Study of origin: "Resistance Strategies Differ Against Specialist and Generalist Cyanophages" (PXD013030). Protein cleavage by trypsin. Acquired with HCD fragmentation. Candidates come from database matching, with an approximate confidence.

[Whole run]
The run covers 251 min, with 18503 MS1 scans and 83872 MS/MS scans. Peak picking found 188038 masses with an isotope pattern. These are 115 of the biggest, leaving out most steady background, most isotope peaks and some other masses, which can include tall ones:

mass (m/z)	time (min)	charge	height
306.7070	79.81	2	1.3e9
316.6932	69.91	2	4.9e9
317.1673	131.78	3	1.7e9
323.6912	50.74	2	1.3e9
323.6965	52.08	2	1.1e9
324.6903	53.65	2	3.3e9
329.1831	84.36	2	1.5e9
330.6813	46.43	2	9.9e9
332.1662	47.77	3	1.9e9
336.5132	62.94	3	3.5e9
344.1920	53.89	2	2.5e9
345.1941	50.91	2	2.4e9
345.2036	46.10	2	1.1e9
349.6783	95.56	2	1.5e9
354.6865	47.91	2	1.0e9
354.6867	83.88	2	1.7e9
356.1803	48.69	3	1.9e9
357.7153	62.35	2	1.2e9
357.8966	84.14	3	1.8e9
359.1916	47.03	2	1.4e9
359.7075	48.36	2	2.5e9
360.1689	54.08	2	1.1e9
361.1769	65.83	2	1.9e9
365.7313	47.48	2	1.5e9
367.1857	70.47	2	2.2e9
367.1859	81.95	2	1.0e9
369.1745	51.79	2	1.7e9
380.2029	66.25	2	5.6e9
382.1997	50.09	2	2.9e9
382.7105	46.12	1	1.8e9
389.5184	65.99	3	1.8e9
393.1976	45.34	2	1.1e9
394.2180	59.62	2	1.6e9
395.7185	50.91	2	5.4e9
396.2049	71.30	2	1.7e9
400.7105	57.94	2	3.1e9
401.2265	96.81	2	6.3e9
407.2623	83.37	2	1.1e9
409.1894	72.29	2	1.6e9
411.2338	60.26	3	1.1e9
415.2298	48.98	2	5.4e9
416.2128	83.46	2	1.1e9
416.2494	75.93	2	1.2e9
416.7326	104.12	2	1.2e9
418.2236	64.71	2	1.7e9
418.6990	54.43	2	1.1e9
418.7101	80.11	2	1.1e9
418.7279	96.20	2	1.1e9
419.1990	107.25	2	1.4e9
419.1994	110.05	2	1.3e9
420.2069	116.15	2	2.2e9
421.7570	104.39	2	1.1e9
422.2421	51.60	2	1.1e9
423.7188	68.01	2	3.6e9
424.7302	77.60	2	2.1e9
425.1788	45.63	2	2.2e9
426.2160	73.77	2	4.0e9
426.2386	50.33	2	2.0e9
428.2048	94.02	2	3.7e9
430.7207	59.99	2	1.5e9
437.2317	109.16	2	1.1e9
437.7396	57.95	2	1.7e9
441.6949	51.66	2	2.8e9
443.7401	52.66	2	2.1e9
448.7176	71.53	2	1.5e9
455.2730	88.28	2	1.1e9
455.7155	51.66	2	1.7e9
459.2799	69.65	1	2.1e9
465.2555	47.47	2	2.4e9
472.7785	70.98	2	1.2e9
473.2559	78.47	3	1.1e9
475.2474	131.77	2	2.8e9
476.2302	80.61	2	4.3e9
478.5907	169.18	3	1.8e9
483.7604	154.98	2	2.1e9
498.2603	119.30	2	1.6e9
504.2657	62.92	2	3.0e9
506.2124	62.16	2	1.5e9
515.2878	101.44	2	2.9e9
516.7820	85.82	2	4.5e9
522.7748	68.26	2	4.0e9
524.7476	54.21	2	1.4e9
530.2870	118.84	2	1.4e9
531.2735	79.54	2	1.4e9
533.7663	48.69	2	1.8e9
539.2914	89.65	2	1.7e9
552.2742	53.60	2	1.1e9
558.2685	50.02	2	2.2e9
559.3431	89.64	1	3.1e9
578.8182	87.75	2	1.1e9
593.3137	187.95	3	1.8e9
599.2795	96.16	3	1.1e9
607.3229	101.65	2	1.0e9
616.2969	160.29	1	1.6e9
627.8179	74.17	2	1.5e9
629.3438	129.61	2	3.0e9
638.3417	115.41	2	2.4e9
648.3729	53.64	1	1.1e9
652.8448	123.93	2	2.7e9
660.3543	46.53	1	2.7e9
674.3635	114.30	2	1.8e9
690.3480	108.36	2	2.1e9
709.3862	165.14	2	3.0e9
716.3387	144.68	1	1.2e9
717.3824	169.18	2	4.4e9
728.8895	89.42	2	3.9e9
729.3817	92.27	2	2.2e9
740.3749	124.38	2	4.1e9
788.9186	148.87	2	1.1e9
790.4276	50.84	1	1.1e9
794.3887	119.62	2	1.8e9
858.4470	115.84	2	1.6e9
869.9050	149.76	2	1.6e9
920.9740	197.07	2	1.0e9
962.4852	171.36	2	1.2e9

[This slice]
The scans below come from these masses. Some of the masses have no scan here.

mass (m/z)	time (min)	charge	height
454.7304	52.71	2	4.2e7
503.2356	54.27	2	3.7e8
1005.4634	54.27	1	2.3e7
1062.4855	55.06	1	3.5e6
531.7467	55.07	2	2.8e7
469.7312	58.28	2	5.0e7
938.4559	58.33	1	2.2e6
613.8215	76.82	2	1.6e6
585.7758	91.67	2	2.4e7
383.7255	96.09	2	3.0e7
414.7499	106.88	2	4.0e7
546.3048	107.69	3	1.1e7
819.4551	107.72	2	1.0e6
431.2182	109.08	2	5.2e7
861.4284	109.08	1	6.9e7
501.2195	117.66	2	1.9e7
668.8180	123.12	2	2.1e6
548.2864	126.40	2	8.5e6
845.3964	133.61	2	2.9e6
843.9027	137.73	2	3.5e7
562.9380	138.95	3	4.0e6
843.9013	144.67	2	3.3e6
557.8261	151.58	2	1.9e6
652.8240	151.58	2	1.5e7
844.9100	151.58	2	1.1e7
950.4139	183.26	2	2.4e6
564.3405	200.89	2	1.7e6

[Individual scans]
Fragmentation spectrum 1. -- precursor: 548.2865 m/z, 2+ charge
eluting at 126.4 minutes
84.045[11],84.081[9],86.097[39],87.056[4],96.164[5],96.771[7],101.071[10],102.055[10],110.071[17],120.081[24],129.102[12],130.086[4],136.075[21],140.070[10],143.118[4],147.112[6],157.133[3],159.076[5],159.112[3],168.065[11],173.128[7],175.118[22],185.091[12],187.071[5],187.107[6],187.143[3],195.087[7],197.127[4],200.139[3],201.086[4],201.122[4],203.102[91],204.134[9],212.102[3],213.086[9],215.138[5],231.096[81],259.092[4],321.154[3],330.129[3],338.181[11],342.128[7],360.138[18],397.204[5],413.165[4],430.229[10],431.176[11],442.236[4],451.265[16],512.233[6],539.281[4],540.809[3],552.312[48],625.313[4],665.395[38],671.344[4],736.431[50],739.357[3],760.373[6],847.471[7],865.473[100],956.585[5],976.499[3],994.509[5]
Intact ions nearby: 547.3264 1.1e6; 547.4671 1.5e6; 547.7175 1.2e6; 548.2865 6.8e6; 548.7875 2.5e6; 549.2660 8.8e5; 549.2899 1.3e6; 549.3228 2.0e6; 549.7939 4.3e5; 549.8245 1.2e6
Annotated peaks: 175.118 y1; 338.181 y2; 451.265 y3; 552.312 y4; 665.395 y5; 736.431 y6; 865.473 y7; 994.509 y8; 231.096 b2; 360.138 b3; 431.176 b4; 321.154 y2-NH3; 976.499 y8-H2O; 213.086 b2-H2O; 342.128 b3-H2O; 413.165 b4-H2O; 203.102 a2; 539.281 prec-H2O++; 187.143 int(LT-CO); 197.127 int(LT-H2O); 201.086 int(EA); 215.138 int(LT); 259.092 int(EE); 330.129 int(EEA); 84.045 Imm-E-H2O; 86.097 Imm-L/I; 102.055 Imm-E; 136.075 Imm-Y
Candidate: TEEALTLYR (99%)

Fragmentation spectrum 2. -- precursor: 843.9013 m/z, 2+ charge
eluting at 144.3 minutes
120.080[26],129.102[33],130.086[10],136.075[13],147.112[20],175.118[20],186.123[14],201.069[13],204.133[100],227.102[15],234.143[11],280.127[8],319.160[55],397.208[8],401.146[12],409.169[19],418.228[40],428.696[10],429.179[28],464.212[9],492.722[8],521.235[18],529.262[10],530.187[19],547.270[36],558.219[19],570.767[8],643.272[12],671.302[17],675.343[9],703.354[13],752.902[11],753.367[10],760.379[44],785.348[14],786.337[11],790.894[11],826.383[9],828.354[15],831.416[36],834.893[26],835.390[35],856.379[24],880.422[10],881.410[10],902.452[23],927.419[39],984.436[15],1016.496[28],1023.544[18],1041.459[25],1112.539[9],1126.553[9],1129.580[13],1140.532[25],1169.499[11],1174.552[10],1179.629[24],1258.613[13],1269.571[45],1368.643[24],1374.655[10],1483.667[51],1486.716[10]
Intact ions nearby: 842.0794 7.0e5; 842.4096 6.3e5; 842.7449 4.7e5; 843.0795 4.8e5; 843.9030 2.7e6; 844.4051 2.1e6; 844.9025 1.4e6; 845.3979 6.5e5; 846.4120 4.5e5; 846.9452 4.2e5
Annotated peaks: 147.112 y1; 204.133 y2; 319.160 y3; 418.228 y4; 547.270 y5; 703.354 y7; 760.379 y8; 831.416 y9; 902.452 y10; 1016.496 y11; 1129.580 y12; 1258.613 y13; 429.179 b4; 558.219 b5; 671.302 b6; 785.348 b7; 856.379 b8; 927.419 b9; 984.436 b10; 1041.459 b11; 1140.532 b12; 1269.571 b13; 1368.643 b14; 1483.667 b15; 129.102 y1-H2O; 130.086 y1-NH3; 186.123 y2-H2O; 529.262 y5-H2O; 201.069 b2-H2O; 1112.539 a12; 834.893 prec-H2O++; 835.390 prec-NH3++
Candidate: M(+15.99)AID(-18.01)EINAAGGVEVDGK (35%)

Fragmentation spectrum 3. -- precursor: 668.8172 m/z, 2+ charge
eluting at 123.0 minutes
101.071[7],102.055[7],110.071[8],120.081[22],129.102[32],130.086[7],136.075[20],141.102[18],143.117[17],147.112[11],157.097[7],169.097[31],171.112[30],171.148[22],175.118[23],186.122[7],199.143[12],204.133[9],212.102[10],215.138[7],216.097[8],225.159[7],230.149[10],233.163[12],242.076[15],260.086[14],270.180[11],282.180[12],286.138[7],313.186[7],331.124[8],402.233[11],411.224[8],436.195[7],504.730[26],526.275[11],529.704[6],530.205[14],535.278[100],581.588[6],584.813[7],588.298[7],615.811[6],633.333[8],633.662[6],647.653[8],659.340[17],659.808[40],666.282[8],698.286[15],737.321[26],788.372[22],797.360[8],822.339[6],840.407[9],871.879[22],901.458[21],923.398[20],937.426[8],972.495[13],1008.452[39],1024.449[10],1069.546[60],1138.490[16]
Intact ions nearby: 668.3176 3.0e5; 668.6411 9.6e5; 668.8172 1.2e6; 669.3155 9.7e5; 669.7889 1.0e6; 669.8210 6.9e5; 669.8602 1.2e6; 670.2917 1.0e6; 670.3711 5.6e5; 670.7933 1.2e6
Annotated peaks: 175.118 y1; 666.282 y5; 737.321 y6; 923.398 y7; 1024.449 y8; 1138.490 y9; 199.143 b2; 313.186 b3; 171.148 a2; 659.808 prec-H2O++
Candidate: VVNTWADM(+31.99)VNR (85%)

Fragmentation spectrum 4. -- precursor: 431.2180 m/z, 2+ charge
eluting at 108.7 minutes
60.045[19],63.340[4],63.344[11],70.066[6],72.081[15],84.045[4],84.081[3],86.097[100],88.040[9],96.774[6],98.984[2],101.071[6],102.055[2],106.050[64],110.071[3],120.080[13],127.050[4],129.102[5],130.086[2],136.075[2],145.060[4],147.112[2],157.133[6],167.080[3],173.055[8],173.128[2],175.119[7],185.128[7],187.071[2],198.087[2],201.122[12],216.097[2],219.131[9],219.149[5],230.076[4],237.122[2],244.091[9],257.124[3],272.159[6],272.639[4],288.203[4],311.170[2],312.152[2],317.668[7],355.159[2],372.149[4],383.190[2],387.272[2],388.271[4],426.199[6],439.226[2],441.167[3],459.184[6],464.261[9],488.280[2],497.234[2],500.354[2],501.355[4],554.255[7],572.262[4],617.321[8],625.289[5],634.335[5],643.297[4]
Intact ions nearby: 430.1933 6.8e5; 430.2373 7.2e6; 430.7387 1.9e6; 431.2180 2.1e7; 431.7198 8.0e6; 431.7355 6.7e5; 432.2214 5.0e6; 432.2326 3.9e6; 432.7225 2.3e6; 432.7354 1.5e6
Annotated peaks: 106.050 y1; 219.131 y2; 173.055 b2; 244.091 b3; 372.149 b4; 459.184 b5; 572.262 b6; 643.297 b7; 201.122 y2-H2O; 272.159 y3-H2O; 441.167 b5-H2O; 554.255 b6-H2O; 625.289 b7-H2O; 88.040 a1; 145.060 a2; 216.097 a3; 157.133 int(IA-CO); 185.128 int(IA); 257.124 int(GAQ); 60.045 Imm-S; 84.045 Imm-Q-NH3; 86.097 Imm-L/I; 101.071 Imm-Q
Candidate: DGAQSIALS (99%)

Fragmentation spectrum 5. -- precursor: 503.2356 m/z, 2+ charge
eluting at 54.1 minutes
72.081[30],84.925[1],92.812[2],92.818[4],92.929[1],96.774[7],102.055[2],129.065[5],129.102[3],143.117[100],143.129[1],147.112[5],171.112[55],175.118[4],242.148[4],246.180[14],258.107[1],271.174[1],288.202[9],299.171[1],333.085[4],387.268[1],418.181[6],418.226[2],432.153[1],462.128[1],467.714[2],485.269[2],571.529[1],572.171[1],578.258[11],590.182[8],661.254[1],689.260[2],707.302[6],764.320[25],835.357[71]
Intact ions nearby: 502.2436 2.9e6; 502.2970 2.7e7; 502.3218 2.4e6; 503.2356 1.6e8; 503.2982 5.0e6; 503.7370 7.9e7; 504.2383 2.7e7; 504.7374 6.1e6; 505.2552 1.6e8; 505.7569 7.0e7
Annotated peaks: 147.112 y1; 246.180 y2; 418.226 y4; 578.258 y5; 707.302 y6; 764.320 y7; 835.357 y8; 418.181 y8++; 467.714 y9++; 171.112 b2; 242.148 b3; 299.171 b4; 129.102 y1-H2O; 143.117 a2; 271.174 a4; 129.065 int(AG); 258.107 int(AGE); 333.085 int(C(+57.02)GD); 432.153 int(C(+57.02)GDV); 462.128 int(EC(+57.02)GD); 72.081 Imm-V; 102.055 Imm-E
Candidate: AVAGEC(+57.02)GDVK (99%)

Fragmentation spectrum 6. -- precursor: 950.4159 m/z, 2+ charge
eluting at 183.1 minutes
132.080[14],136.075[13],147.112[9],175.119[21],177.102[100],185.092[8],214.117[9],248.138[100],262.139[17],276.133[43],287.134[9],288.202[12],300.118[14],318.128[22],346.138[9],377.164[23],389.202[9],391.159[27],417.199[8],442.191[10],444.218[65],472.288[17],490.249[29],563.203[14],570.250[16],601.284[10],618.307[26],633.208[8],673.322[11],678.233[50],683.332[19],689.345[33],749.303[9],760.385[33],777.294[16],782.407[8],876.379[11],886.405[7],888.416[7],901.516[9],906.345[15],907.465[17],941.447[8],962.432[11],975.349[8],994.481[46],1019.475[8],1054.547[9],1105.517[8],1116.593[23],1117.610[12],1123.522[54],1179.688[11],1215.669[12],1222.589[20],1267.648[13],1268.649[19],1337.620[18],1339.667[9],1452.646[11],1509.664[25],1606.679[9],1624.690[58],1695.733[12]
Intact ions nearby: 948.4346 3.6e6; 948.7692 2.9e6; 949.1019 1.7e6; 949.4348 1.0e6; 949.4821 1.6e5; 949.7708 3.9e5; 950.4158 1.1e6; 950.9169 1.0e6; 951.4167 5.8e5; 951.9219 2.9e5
Annotated peaks: 147.112 y1; 262.139 y2; 377.164 y3; 490.249 y4; 618.307 y5; 689.345 y6; 760.385 y7; 994.481 y9; 1123.522 y10; 1222.589 y11; 1337.620 y12; 1452.646 y13; 1509.664 y14; 1624.690 y15; 1695.733 y16; 276.133 b2; 391.159 b3; 563.203 b5; 678.233 b6; 906.345 b8; 601.284 y5-NH3; 1105.517 y10-H2O; 1606.679 y15-H2O; 177.102 a1; 248.138 a2
Candidate: (+57.02)-FADGDDVESFAAQIDDK (80%)

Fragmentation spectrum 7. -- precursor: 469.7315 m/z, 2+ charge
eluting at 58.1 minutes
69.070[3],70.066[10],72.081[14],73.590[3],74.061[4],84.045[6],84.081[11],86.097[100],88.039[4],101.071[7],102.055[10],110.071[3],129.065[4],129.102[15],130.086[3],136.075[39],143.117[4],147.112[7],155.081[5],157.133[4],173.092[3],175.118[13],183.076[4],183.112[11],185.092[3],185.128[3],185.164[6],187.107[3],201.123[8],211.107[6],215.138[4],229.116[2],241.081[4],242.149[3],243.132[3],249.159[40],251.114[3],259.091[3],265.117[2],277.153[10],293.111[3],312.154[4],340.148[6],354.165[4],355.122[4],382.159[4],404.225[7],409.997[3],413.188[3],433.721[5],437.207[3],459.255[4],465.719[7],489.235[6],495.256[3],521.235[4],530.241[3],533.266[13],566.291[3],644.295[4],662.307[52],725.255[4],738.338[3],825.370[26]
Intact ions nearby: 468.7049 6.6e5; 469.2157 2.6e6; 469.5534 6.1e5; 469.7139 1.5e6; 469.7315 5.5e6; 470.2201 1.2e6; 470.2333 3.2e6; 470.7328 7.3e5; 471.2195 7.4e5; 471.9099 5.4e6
Annotated peaks: 175.118 y1; 404.225 y3; 533.266 y4; 662.307 y5; 825.370 y6; 413.188 y6++; 277.153 b2; 644.295 y5-H2O; 249.159 a2; 241.081 int(EE-H2O); 259.091 int(EE); 265.117 int(YE-CO); 293.111 int(YE); 74.061 Imm-T; 84.045 Imm-E-H2O; 86.097 Imm-L/I; 101.071 Imm-Q; 102.055 Imm-E; 136.075 Imm-Y
Candidate: IYEETQR (99%)

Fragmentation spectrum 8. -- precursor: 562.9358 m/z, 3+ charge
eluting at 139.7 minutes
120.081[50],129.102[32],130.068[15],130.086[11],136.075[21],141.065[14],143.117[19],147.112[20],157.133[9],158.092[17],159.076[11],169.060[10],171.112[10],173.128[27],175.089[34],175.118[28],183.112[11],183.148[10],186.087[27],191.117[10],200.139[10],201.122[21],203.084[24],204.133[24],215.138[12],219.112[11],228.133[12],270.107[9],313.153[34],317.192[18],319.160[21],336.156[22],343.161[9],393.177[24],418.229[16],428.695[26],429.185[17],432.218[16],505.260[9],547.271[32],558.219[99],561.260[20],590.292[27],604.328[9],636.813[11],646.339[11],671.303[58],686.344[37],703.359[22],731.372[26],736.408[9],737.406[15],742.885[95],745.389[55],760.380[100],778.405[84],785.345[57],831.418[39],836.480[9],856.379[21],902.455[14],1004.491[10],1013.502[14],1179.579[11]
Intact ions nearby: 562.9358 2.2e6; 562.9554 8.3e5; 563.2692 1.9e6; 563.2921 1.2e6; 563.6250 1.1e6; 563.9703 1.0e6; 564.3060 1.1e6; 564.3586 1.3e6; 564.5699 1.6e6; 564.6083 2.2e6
Annotated peaks: 147.112 y1; 204.133 y2; 319.160 y3; 418.229 y4; 547.271 y5; 646.339 y6; 703.359 y7; 760.380 y8; 831.418 y9; 902.455 y10; 558.219 b5; 671.303 b6; 785.345 b7; 856.379 b8; 129.102 y1-H2O; 130.086 y1-NH3; 186.087 int(AGG); 343.161 int(GGVE)
Candidate: M(+15.99)AID(-18.01)EINAAGGVEVDGK (65%); or M(+15.99)AIDE(-18.01)INAAGGVEVDGK (25%)
The doubt is over which residue is modified.

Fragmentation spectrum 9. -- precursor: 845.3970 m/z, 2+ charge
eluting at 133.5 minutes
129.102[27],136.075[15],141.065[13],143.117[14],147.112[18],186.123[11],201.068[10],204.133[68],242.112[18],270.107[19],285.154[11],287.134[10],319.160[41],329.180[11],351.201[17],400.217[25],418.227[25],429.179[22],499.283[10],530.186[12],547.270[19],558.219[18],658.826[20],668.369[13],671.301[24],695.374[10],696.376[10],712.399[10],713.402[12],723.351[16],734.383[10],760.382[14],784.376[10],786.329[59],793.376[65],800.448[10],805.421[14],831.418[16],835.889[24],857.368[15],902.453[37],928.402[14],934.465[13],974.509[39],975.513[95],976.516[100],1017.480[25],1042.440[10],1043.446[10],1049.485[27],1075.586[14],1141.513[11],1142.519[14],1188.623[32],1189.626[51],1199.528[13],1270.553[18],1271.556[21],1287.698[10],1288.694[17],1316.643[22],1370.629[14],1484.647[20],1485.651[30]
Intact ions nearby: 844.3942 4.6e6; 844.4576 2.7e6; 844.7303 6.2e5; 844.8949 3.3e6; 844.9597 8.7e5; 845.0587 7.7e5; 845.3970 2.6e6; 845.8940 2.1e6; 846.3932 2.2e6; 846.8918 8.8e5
Annotated peaks: 147.112 y1; 204.133 y2; 319.160 y3; 418.227 y4; 547.270 y5; 760.382 y8; 831.418 y9; 902.453 y10; 1017.480 y11; 129.102 y1-H2O; 186.123 y2-H2O; 400.217 y4-H2O
Candidate: MAIDEIN(+0.98)AAGGVEVDGK (99%)

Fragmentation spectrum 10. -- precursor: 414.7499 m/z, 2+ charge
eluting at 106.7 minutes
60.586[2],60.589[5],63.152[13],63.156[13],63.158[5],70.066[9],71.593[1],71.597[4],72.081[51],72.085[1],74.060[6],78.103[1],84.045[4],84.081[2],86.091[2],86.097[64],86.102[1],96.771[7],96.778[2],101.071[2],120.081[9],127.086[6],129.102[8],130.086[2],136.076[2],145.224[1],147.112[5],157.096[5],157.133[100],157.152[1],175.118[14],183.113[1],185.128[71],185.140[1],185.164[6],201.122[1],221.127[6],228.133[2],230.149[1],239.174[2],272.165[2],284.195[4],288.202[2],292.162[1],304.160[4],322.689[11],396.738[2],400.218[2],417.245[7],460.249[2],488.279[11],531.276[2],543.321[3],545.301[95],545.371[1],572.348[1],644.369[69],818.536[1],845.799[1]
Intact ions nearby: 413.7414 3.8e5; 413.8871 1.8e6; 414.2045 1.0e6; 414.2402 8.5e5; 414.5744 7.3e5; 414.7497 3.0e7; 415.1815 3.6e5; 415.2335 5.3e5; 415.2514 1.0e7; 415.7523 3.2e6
Annotated peaks: 175.118 y1; 304.160 y2; 417.245 y3; 488.279 y4; 545.301 y5; 644.369 y6; 322.689 y6++; 185.128 b2; 284.195 b3; 400.218 y3-NH3; 157.133 a2; 129.102 int(VG-CO); 157.096 int(VG); 228.133 int(VGA); 72.081 Imm-V; 84.045 Imm-E-H2O; 86.097 Imm-L/I
Candidate: ALVGALER (99%)

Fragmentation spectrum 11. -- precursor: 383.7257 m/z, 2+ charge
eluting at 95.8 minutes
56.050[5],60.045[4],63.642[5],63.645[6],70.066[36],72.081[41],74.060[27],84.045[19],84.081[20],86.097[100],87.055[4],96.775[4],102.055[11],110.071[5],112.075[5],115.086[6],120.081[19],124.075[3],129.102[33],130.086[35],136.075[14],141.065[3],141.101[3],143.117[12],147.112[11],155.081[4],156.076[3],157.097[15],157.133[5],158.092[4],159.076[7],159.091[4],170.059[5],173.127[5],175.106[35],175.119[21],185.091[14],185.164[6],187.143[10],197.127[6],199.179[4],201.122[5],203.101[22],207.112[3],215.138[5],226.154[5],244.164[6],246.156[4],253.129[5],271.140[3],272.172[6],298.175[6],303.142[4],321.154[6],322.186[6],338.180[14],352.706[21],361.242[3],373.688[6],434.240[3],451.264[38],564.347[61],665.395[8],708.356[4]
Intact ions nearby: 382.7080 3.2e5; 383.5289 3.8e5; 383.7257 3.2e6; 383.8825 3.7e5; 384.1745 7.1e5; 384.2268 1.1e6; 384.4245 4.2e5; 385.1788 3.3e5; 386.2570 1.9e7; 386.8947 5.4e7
Annotated peaks: none made
Candidate: unassigned

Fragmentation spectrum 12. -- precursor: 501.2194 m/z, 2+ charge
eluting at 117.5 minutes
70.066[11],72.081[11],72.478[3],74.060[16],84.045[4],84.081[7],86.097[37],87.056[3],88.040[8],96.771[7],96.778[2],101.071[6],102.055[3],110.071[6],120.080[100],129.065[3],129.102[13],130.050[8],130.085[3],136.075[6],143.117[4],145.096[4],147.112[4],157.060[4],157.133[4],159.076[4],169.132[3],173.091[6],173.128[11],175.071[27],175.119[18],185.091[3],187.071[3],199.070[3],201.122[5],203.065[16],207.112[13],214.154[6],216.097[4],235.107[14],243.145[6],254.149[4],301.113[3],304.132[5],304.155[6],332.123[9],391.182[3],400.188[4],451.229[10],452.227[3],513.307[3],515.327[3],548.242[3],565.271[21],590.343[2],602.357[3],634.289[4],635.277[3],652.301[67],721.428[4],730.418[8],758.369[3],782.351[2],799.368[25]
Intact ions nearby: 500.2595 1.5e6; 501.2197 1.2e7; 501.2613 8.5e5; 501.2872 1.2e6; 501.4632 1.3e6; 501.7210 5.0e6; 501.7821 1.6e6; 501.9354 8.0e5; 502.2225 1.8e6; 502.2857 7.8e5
Annotated peaks: 175.119 y1; 451.229 y3; 565.271 y4; 652.301 y5; 799.368 y6; 400.188 y6++; 203.065 b2; 548.242 y4-NH3; 634.289 y5-H2O; 635.277 y5-NH3; 782.351 y6-NH3; 391.182 y6-H2O++; 332.123 b3-H2O; 88.040 a1; 175.071 a2; 207.112 int(SF-CO); 235.107 int(SF); 84.045 Imm-E-H2O; 87.056 Imm-N; 102.055 Imm-E; 120.080 Imm-F
Candidate: DSFSNFER (99%)

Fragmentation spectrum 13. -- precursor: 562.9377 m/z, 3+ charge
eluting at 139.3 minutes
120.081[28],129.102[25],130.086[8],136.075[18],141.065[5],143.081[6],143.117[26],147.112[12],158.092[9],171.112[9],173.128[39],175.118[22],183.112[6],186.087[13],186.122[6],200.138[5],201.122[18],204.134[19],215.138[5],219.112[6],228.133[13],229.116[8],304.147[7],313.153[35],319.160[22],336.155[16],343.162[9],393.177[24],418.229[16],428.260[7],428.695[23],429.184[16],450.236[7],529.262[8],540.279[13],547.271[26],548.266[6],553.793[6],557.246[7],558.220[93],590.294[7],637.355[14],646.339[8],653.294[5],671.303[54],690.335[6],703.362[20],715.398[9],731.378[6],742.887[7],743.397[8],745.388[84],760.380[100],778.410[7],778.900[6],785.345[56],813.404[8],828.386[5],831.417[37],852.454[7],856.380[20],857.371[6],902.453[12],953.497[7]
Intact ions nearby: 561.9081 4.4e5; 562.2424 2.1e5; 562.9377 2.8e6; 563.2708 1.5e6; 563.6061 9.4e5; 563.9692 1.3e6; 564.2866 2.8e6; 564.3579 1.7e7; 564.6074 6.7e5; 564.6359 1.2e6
Compared with scan 9, the neutral mass is about 2.99 Da lighter. The peaks in common include that scan's y1, y2, y3, y4, y5, y8, y9 and y10.
Annotated peaks: 147.112 y1; 204.134 y2; 319.160 y3; 418.229 y4; 547.271 y5; 646.339 y6; 703.362 y7; 760.380 y8; 831.417 y9; 902.453 y10; 558.220 b5; 671.303 b6; 785.345 b7; 856.380 b8; 129.102 y1-H2O; 130.086 y1-NH3; 186.122 y2-H2O; 529.262 y5-H2O; 813.404 y9-H2O; 653.294 b6-H2O; 828.386 a8; 143.081 int(AA); 158.092 int(NA-CO); 186.087 int(NA); 200.138 int(IN-CO); 201.122 int(VE-CO); 228.133 int(IN); 229.116 int(VE); 343.162 int(GGVE)
Candidate: M(+15.99)AID(-18.01)EINAAGGVEVDGK (65%); or M(+15.99)AIDE(-18.01)INAAGGVEVDGK (20%)
The doubt is over which residue is modified.

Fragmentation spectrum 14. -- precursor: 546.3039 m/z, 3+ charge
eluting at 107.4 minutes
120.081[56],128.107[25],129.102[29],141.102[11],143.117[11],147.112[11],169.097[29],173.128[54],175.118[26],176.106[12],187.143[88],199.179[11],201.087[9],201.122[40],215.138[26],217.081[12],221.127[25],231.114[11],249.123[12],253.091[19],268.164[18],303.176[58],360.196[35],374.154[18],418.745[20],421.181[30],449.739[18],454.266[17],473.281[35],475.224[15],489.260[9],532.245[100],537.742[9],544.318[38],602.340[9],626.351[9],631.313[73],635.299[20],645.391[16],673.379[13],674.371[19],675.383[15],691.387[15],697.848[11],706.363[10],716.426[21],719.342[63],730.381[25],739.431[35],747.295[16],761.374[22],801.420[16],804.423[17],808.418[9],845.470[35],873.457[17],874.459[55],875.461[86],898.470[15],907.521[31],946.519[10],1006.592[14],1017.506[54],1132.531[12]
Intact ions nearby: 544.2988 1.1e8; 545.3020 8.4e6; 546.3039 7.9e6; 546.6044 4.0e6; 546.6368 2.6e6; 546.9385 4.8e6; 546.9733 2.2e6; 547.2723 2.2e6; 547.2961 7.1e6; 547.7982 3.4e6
Annotated peaks: 175.118 y1; 303.176 y2; 475.224 y4; 532.245 y5; 631.313 y6; 730.381 y7; 801.420 y8; 898.470 y9; 449.739 y9++; 201.122 b2; 739.431 b7; 418.745 b8++; 907.521 b9; 454.266 b9++; 1006.592 b10; 173.128 a2; 268.164 int(PAV)
Candidate: LSKEPLAPAVVGGDQR (99%)
Looks chimeric with: FTEATGIQVK/2 at m/z 547.30, with 147.112 y1; 249.123 b2; 645.391 y6; 716.426 y7; 845.470 y8; 946.519 y9

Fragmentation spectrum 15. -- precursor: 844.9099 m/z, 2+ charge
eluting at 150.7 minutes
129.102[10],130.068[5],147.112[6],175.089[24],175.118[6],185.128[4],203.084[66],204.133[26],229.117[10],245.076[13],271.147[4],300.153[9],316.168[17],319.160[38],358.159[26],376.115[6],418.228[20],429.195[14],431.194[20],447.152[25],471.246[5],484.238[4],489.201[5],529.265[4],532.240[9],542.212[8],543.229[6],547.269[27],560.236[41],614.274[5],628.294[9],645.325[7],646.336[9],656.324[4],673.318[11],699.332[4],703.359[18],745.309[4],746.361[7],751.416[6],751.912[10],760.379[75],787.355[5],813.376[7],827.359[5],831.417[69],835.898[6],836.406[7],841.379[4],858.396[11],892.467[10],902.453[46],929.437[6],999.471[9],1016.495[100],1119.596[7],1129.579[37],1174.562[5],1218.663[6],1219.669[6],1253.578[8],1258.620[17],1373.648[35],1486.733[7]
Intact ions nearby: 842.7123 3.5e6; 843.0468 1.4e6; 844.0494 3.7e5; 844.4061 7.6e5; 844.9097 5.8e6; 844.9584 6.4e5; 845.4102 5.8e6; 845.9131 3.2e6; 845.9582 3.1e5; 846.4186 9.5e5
Relative to scan 9, this peptide measures about 0.97 Da lighter. Recurring here: scan 9's y1, y2, y3, y4, y5, y8, y9 and y10. Shifted by that mass: that scan's y11 to 1016.495.
Annotated peaks: 147.112 y1; 204.133 y2; 319.160 y3; 418.228 y4; 547.269 y5; 646.336 y6; 703.359 y7; 760.379 y8; 831.417 y9; 902.453 y10; 1016.495 y11; 1129.579 y12; 1258.620 y13; 1373.648 y14; 1486.733 y15; 203.084 b2; 316.168 b3; 431.194 b4; 560.236 b5; 673.318 b6; 787.355 b7; 858.396 b8; 929.437 b9; 129.102 y1-H2O; 529.265 y5-H2O; 999.471 y11-NH3; 841.379 b8-NH3; 1253.578 b13-H2O; 175.089 a2; 532.240 a5; 645.325 a6; 835.898 prec-H2O++; 185.128 int(AI); 229.117 int(ID); 245.076 int(DE); 300.153 int(AID); 358.159 int(IDE); 429.195 int(AIDE); 471.246 int(IDEI); 836.406 prec-H2O++ iso1
Candidate: MAIDEINAAGGVEVDGK (99%)

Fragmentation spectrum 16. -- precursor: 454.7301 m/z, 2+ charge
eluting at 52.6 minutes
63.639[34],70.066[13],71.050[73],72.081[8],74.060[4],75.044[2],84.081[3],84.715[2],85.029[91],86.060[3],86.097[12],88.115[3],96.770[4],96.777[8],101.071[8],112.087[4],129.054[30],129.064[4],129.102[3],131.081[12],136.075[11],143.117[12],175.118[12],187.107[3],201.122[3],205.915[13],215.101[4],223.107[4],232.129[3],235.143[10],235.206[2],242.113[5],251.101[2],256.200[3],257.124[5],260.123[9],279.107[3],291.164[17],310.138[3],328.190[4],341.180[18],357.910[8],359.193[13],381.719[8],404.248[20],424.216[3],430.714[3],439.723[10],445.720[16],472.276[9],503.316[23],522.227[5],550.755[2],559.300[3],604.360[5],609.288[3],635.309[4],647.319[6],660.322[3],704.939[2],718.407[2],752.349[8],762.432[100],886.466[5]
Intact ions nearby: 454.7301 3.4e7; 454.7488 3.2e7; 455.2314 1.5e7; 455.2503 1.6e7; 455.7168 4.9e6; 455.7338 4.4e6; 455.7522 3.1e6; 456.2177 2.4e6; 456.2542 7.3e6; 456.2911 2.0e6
Annotated peaks: none made
Candidate: no confident match

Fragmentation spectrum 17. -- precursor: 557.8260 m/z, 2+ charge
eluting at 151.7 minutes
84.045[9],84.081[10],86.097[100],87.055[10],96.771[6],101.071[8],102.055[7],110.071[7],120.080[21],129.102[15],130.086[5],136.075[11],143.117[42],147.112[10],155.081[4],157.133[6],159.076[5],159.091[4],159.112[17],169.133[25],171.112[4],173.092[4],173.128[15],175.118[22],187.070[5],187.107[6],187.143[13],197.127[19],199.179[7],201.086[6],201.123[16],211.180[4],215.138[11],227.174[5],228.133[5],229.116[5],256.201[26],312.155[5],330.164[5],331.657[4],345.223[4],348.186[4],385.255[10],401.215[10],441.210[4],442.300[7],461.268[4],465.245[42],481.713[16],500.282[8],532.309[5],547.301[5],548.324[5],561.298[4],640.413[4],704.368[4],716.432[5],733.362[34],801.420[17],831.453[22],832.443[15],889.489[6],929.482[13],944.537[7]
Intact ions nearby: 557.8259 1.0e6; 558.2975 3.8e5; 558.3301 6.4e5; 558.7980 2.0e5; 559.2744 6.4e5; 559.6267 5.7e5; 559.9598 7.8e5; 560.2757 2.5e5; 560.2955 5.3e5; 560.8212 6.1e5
Annotated peaks: 147.112 y1; 348.186 y4; 461.268 y5; 532.309 y6; 716.432 y8; 831.453 y9; 944.537 y10; 171.112 b1; 129.102 y1-H2O; 130.086 y1-NH3; 143.117 a1; 256.201 a2; 228.133 int(LGG); 84.081 Imm-K-NH3; 86.097 Imm-L/I
Candidate: (+57.02)-LIDALALGGSK (75%)

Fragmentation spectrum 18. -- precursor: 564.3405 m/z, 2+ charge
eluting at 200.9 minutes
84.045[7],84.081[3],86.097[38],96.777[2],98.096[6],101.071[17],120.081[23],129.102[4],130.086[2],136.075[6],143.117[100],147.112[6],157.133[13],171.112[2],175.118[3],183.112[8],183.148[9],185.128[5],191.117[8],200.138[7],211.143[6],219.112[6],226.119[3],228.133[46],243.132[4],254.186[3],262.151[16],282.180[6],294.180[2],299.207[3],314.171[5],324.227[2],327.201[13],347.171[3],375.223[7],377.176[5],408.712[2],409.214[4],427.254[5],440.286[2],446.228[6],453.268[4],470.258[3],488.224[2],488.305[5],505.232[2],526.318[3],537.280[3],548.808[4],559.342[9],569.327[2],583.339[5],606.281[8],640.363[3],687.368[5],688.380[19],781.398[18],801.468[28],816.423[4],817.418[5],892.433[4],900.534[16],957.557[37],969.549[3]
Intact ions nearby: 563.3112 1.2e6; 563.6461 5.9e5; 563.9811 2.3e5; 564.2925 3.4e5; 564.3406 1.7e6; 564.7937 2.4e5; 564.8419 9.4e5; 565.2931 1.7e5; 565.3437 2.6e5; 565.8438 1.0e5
Annotated peaks: 147.112 y1; 375.223 y3; 488.305 y4; 559.342 y5; 688.380 y6; 801.468 y7; 900.534 y8; 957.557 y9; 171.112 b1; 228.133 b2; 327.201 b3; 440.286 b4; 569.327 b5; 640.363 b6; 129.102 y1-H2O; 130.086 y1-NH3; 143.117 a1; 200.138 a2; 299.207 a3; 157.133 int(AL-CO); 185.128 int(AL); 243.132 int(LE); 314.171 int(LEA); 427.254 int(LEAL); 84.045 Imm-E-H2O; 84.081 Imm-K-NH3; 86.097 Imm-L/I
Candidate: (+57.02)-IGVLEALIDK (85%)

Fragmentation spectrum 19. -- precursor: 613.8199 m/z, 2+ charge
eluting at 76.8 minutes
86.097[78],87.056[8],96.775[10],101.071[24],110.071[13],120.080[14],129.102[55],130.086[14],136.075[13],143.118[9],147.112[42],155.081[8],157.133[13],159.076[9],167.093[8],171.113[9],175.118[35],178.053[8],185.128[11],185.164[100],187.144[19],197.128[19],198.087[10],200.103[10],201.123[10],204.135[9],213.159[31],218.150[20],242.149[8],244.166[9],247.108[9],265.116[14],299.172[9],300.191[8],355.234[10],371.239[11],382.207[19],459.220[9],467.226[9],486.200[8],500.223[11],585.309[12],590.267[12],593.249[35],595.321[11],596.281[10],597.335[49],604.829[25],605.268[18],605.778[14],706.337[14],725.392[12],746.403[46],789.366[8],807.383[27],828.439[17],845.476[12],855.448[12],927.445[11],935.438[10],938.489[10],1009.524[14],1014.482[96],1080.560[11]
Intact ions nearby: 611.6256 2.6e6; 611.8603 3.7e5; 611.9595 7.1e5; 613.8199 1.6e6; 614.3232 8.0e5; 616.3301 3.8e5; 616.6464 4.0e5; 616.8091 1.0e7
Annotated peaks: 175.118 y1; 371.239 y3; 597.335 y5; 299.172 y5++; 725.392 y6; 927.445 y8; 1014.482 y9; 213.159 b2; 300.191 b3; 935.438 b9-H2O; 185.164 a2; 86.097 Imm-L/I; 101.071 Imm-Q
Candidate: VISSDQPEPVR (99%)

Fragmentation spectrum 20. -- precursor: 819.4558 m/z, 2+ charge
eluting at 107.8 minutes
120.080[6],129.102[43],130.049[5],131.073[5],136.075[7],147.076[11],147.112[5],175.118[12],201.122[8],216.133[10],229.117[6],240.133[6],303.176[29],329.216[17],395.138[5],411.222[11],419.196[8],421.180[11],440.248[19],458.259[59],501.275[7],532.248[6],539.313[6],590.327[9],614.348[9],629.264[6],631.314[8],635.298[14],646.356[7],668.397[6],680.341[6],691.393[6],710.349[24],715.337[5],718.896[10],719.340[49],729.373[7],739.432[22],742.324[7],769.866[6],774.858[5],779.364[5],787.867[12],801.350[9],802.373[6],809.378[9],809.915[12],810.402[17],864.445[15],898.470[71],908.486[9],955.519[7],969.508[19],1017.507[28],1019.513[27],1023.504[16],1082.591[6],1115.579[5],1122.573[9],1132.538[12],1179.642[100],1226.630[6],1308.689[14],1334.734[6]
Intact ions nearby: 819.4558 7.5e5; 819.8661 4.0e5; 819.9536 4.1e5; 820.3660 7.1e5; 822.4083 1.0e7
Annotated peaks: 175.118 y1; 303.176 y2; 532.248 y5; 631.314 y6; 898.470 y9; 969.508 y10; 1082.591 y11; 1179.642 y12; 590.327 y12++; 1308.689 y13; 718.896 y14++; 201.122 b2; 329.216 b3; 458.259 b4; 668.397 b6; 739.432 b7; 1334.734 b14; 440.248 b4-H2O; 216.133 int(SK); 240.133 int(APA); 411.222 int(EPLA)
Candidate: LSKEPLAPAVVGGDQR via the M+1 peak (99%)

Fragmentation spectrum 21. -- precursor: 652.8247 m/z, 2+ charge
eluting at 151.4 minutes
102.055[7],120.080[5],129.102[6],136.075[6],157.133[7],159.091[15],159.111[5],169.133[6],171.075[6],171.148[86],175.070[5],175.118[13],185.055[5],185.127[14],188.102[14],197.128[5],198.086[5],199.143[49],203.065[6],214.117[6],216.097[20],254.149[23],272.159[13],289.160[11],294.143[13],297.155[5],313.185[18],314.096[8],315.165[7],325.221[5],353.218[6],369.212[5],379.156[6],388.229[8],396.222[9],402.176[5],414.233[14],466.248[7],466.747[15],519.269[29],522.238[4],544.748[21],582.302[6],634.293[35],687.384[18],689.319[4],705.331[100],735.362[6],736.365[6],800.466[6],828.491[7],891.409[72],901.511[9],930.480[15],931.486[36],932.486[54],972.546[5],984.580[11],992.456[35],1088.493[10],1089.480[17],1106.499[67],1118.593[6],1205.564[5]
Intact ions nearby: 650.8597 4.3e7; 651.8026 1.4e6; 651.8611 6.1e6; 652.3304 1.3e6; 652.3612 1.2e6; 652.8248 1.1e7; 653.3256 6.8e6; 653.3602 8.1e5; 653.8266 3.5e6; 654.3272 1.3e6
Compared with scan 3, the neutral mass is about 31.98 Da lighter. Recurring here: scan 3's b2, b3 and y1. Moved by the same mass: scan 3's y5 to 634.293, y6 to 705.331, y7 to 891.409, y8 to 992.456, y9 to 1106.499.
Annotated peaks: 175.118 y1; 289.160 y2; 388.229 y3; 519.269 y4; 634.293 y5; 705.331 y6; 891.409 y7; 992.456 y8; 1106.499 y9; 1205.564 y10; 199.143 b2; 313.185 b3; 414.233 b4; 1088.493 y9-H2O; 1089.480 y9-NH3; 544.748 y9-H2O++; 396.222 b4-H2O; 582.302 b5-H2O; 171.148 a2; 188.102 int(NT-CO); 198.086 int(NT-H2O); 214.117 int(VN); 216.097 int(NT); 297.155 int(VNT-H2O); 315.165 int(VNT); 402.176 int(NTW); 159.091 Imm-W
Candidate: VVNTWADMVNR (99%)

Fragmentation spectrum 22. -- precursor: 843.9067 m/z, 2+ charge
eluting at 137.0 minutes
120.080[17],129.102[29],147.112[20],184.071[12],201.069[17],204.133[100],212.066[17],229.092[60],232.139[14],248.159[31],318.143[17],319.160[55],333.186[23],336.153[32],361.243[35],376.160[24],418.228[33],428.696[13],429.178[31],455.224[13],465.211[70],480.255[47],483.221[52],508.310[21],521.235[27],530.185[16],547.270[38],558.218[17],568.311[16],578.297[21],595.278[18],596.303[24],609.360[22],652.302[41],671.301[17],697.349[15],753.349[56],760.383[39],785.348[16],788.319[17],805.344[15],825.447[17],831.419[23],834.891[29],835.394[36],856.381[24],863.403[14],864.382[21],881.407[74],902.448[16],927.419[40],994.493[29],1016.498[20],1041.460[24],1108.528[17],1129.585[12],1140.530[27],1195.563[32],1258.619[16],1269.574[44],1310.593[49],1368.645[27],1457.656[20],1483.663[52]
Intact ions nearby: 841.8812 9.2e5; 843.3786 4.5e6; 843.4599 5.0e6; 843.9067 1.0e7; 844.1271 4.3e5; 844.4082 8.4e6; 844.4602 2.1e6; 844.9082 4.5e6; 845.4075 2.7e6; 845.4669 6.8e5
Compared with scan 15, the neutral mass is about 2.01 Da lighter. Shared peaks include that scan's y4, y5, y8, y9, y10, y11, y12 and y13. Moved by the same mass: that scan's b4 to 429.178, b5 to 558.218, b6 to 671.301, b7 to 785.348, b8 to 856.381.
Annotated peaks: 147.112 y1; 204.133 y2; 319.160 y3; 418.228 y4; 547.270 y5; 760.383 y8; 831.419 y9; 902.448 y10; 1016.498 y11; 1129.585 y12; 1258.619 y13; 429.178 b4; 558.218 b5; 671.301 b6; 785.348 b7; 856.381 b8; 927.419 b9; 1041.460 b11; 1140.530 b12; 1269.574 b13; 1368.645 b14; 1483.663 b15; 129.102 y1-H2O; 201.069 b2-H2O; 834.891 prec-H2O++; 835.394 prec-NH3++
Candidate: M(+15.99)AID(-18.01)EINAAGGVEVDGK (65%)

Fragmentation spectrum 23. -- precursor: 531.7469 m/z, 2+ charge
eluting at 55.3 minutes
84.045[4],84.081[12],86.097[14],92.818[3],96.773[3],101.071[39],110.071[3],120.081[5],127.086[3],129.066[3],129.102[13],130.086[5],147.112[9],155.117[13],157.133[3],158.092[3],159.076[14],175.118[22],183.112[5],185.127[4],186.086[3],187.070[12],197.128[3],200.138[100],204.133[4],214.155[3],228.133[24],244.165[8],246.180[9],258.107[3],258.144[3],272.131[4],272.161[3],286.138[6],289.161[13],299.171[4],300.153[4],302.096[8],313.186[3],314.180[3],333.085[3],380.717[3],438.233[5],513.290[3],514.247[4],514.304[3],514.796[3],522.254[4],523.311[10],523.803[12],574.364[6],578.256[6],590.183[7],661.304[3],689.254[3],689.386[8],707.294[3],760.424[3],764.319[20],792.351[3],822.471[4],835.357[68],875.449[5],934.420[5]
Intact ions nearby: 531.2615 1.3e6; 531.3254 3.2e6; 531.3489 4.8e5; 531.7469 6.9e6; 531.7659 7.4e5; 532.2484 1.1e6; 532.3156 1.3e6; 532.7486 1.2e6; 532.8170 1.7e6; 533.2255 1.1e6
Against scan 5, the neutral mass is about 57.02 Da heavier. Recurring here: that scan's y1, y2, y5, y6, y7 and y8. Shifted by that mass: scan 5's b2 to 228.133, b3 to 299.171.
Annotated peaks: 147.112 y1; 246.180 y2; 578.256 y5; 707.294 y6; 764.319 y7; 835.357 y8; 934.420 y9; 129.066 b1; 228.133 b2; 299.171 b3; 129.102 y1-H2O; 130.086 y1-NH3; 101.071 a1; 200.138 a2; 159.076 int(GE-CO); 187.070 int(GE); 258.107 int(AGE); 333.085 int(C(+57.02)GD); 84.045 Imm-E-H2O; 84.081 Imm-K-NH3
Candidate: (+57.02)-AVAGEC(+57.02)GDVK (85%)

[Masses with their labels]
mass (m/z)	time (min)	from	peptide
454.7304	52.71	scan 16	unlabelled
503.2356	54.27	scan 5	AVAGEC(+57.02)GDVK
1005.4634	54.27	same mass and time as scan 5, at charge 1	AVAGEC(+57.02)GDVK
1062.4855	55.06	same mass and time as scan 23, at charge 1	(+57.02)-AVAGEC(+57.02)GDVK
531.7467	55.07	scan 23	(+57.02)-AVAGEC(+57.02)GDVK
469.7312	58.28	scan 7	IYEETQR
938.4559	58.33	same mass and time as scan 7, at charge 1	IYEETQR
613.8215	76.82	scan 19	VISSDQPEPVR
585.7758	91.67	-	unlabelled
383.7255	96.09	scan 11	unlabelled
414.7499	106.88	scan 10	ALVGALER
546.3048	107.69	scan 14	LSKEPLAPAVVGGDQR
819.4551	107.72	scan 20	LSKEPLAPAVVGGDQR via the M+1 peak
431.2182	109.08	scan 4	DGAQSIALS
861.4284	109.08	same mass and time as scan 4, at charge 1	DGAQSIALS
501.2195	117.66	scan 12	DSFSNFER
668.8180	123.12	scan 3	VVNTWADM(+31.99)VNR
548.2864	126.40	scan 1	TEEALTLYR
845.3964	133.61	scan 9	MAIDEIN(+0.98)AAGGVEVDGK
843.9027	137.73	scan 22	M(+15.99)AID(-18.01)EINAAGGVEVDGK (uncertain)
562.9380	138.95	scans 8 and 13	M(+15.99)AID(-18.01)EINAAGGVEVDGK (site uncertain)
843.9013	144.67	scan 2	M(+15.99)AID(-18.01)EINAAGGVEVDGK (only a guess)
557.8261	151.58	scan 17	(+57.02)-LIDALALGGSK (uncertain)
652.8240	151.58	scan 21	VVNTWADMVNR
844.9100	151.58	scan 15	MAIDEINAAGGVEVDGK
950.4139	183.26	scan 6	(+57.02)-FADGDDVESFAAQIDDK (uncertain)
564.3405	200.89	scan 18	(+57.02)-IGVLEALIDK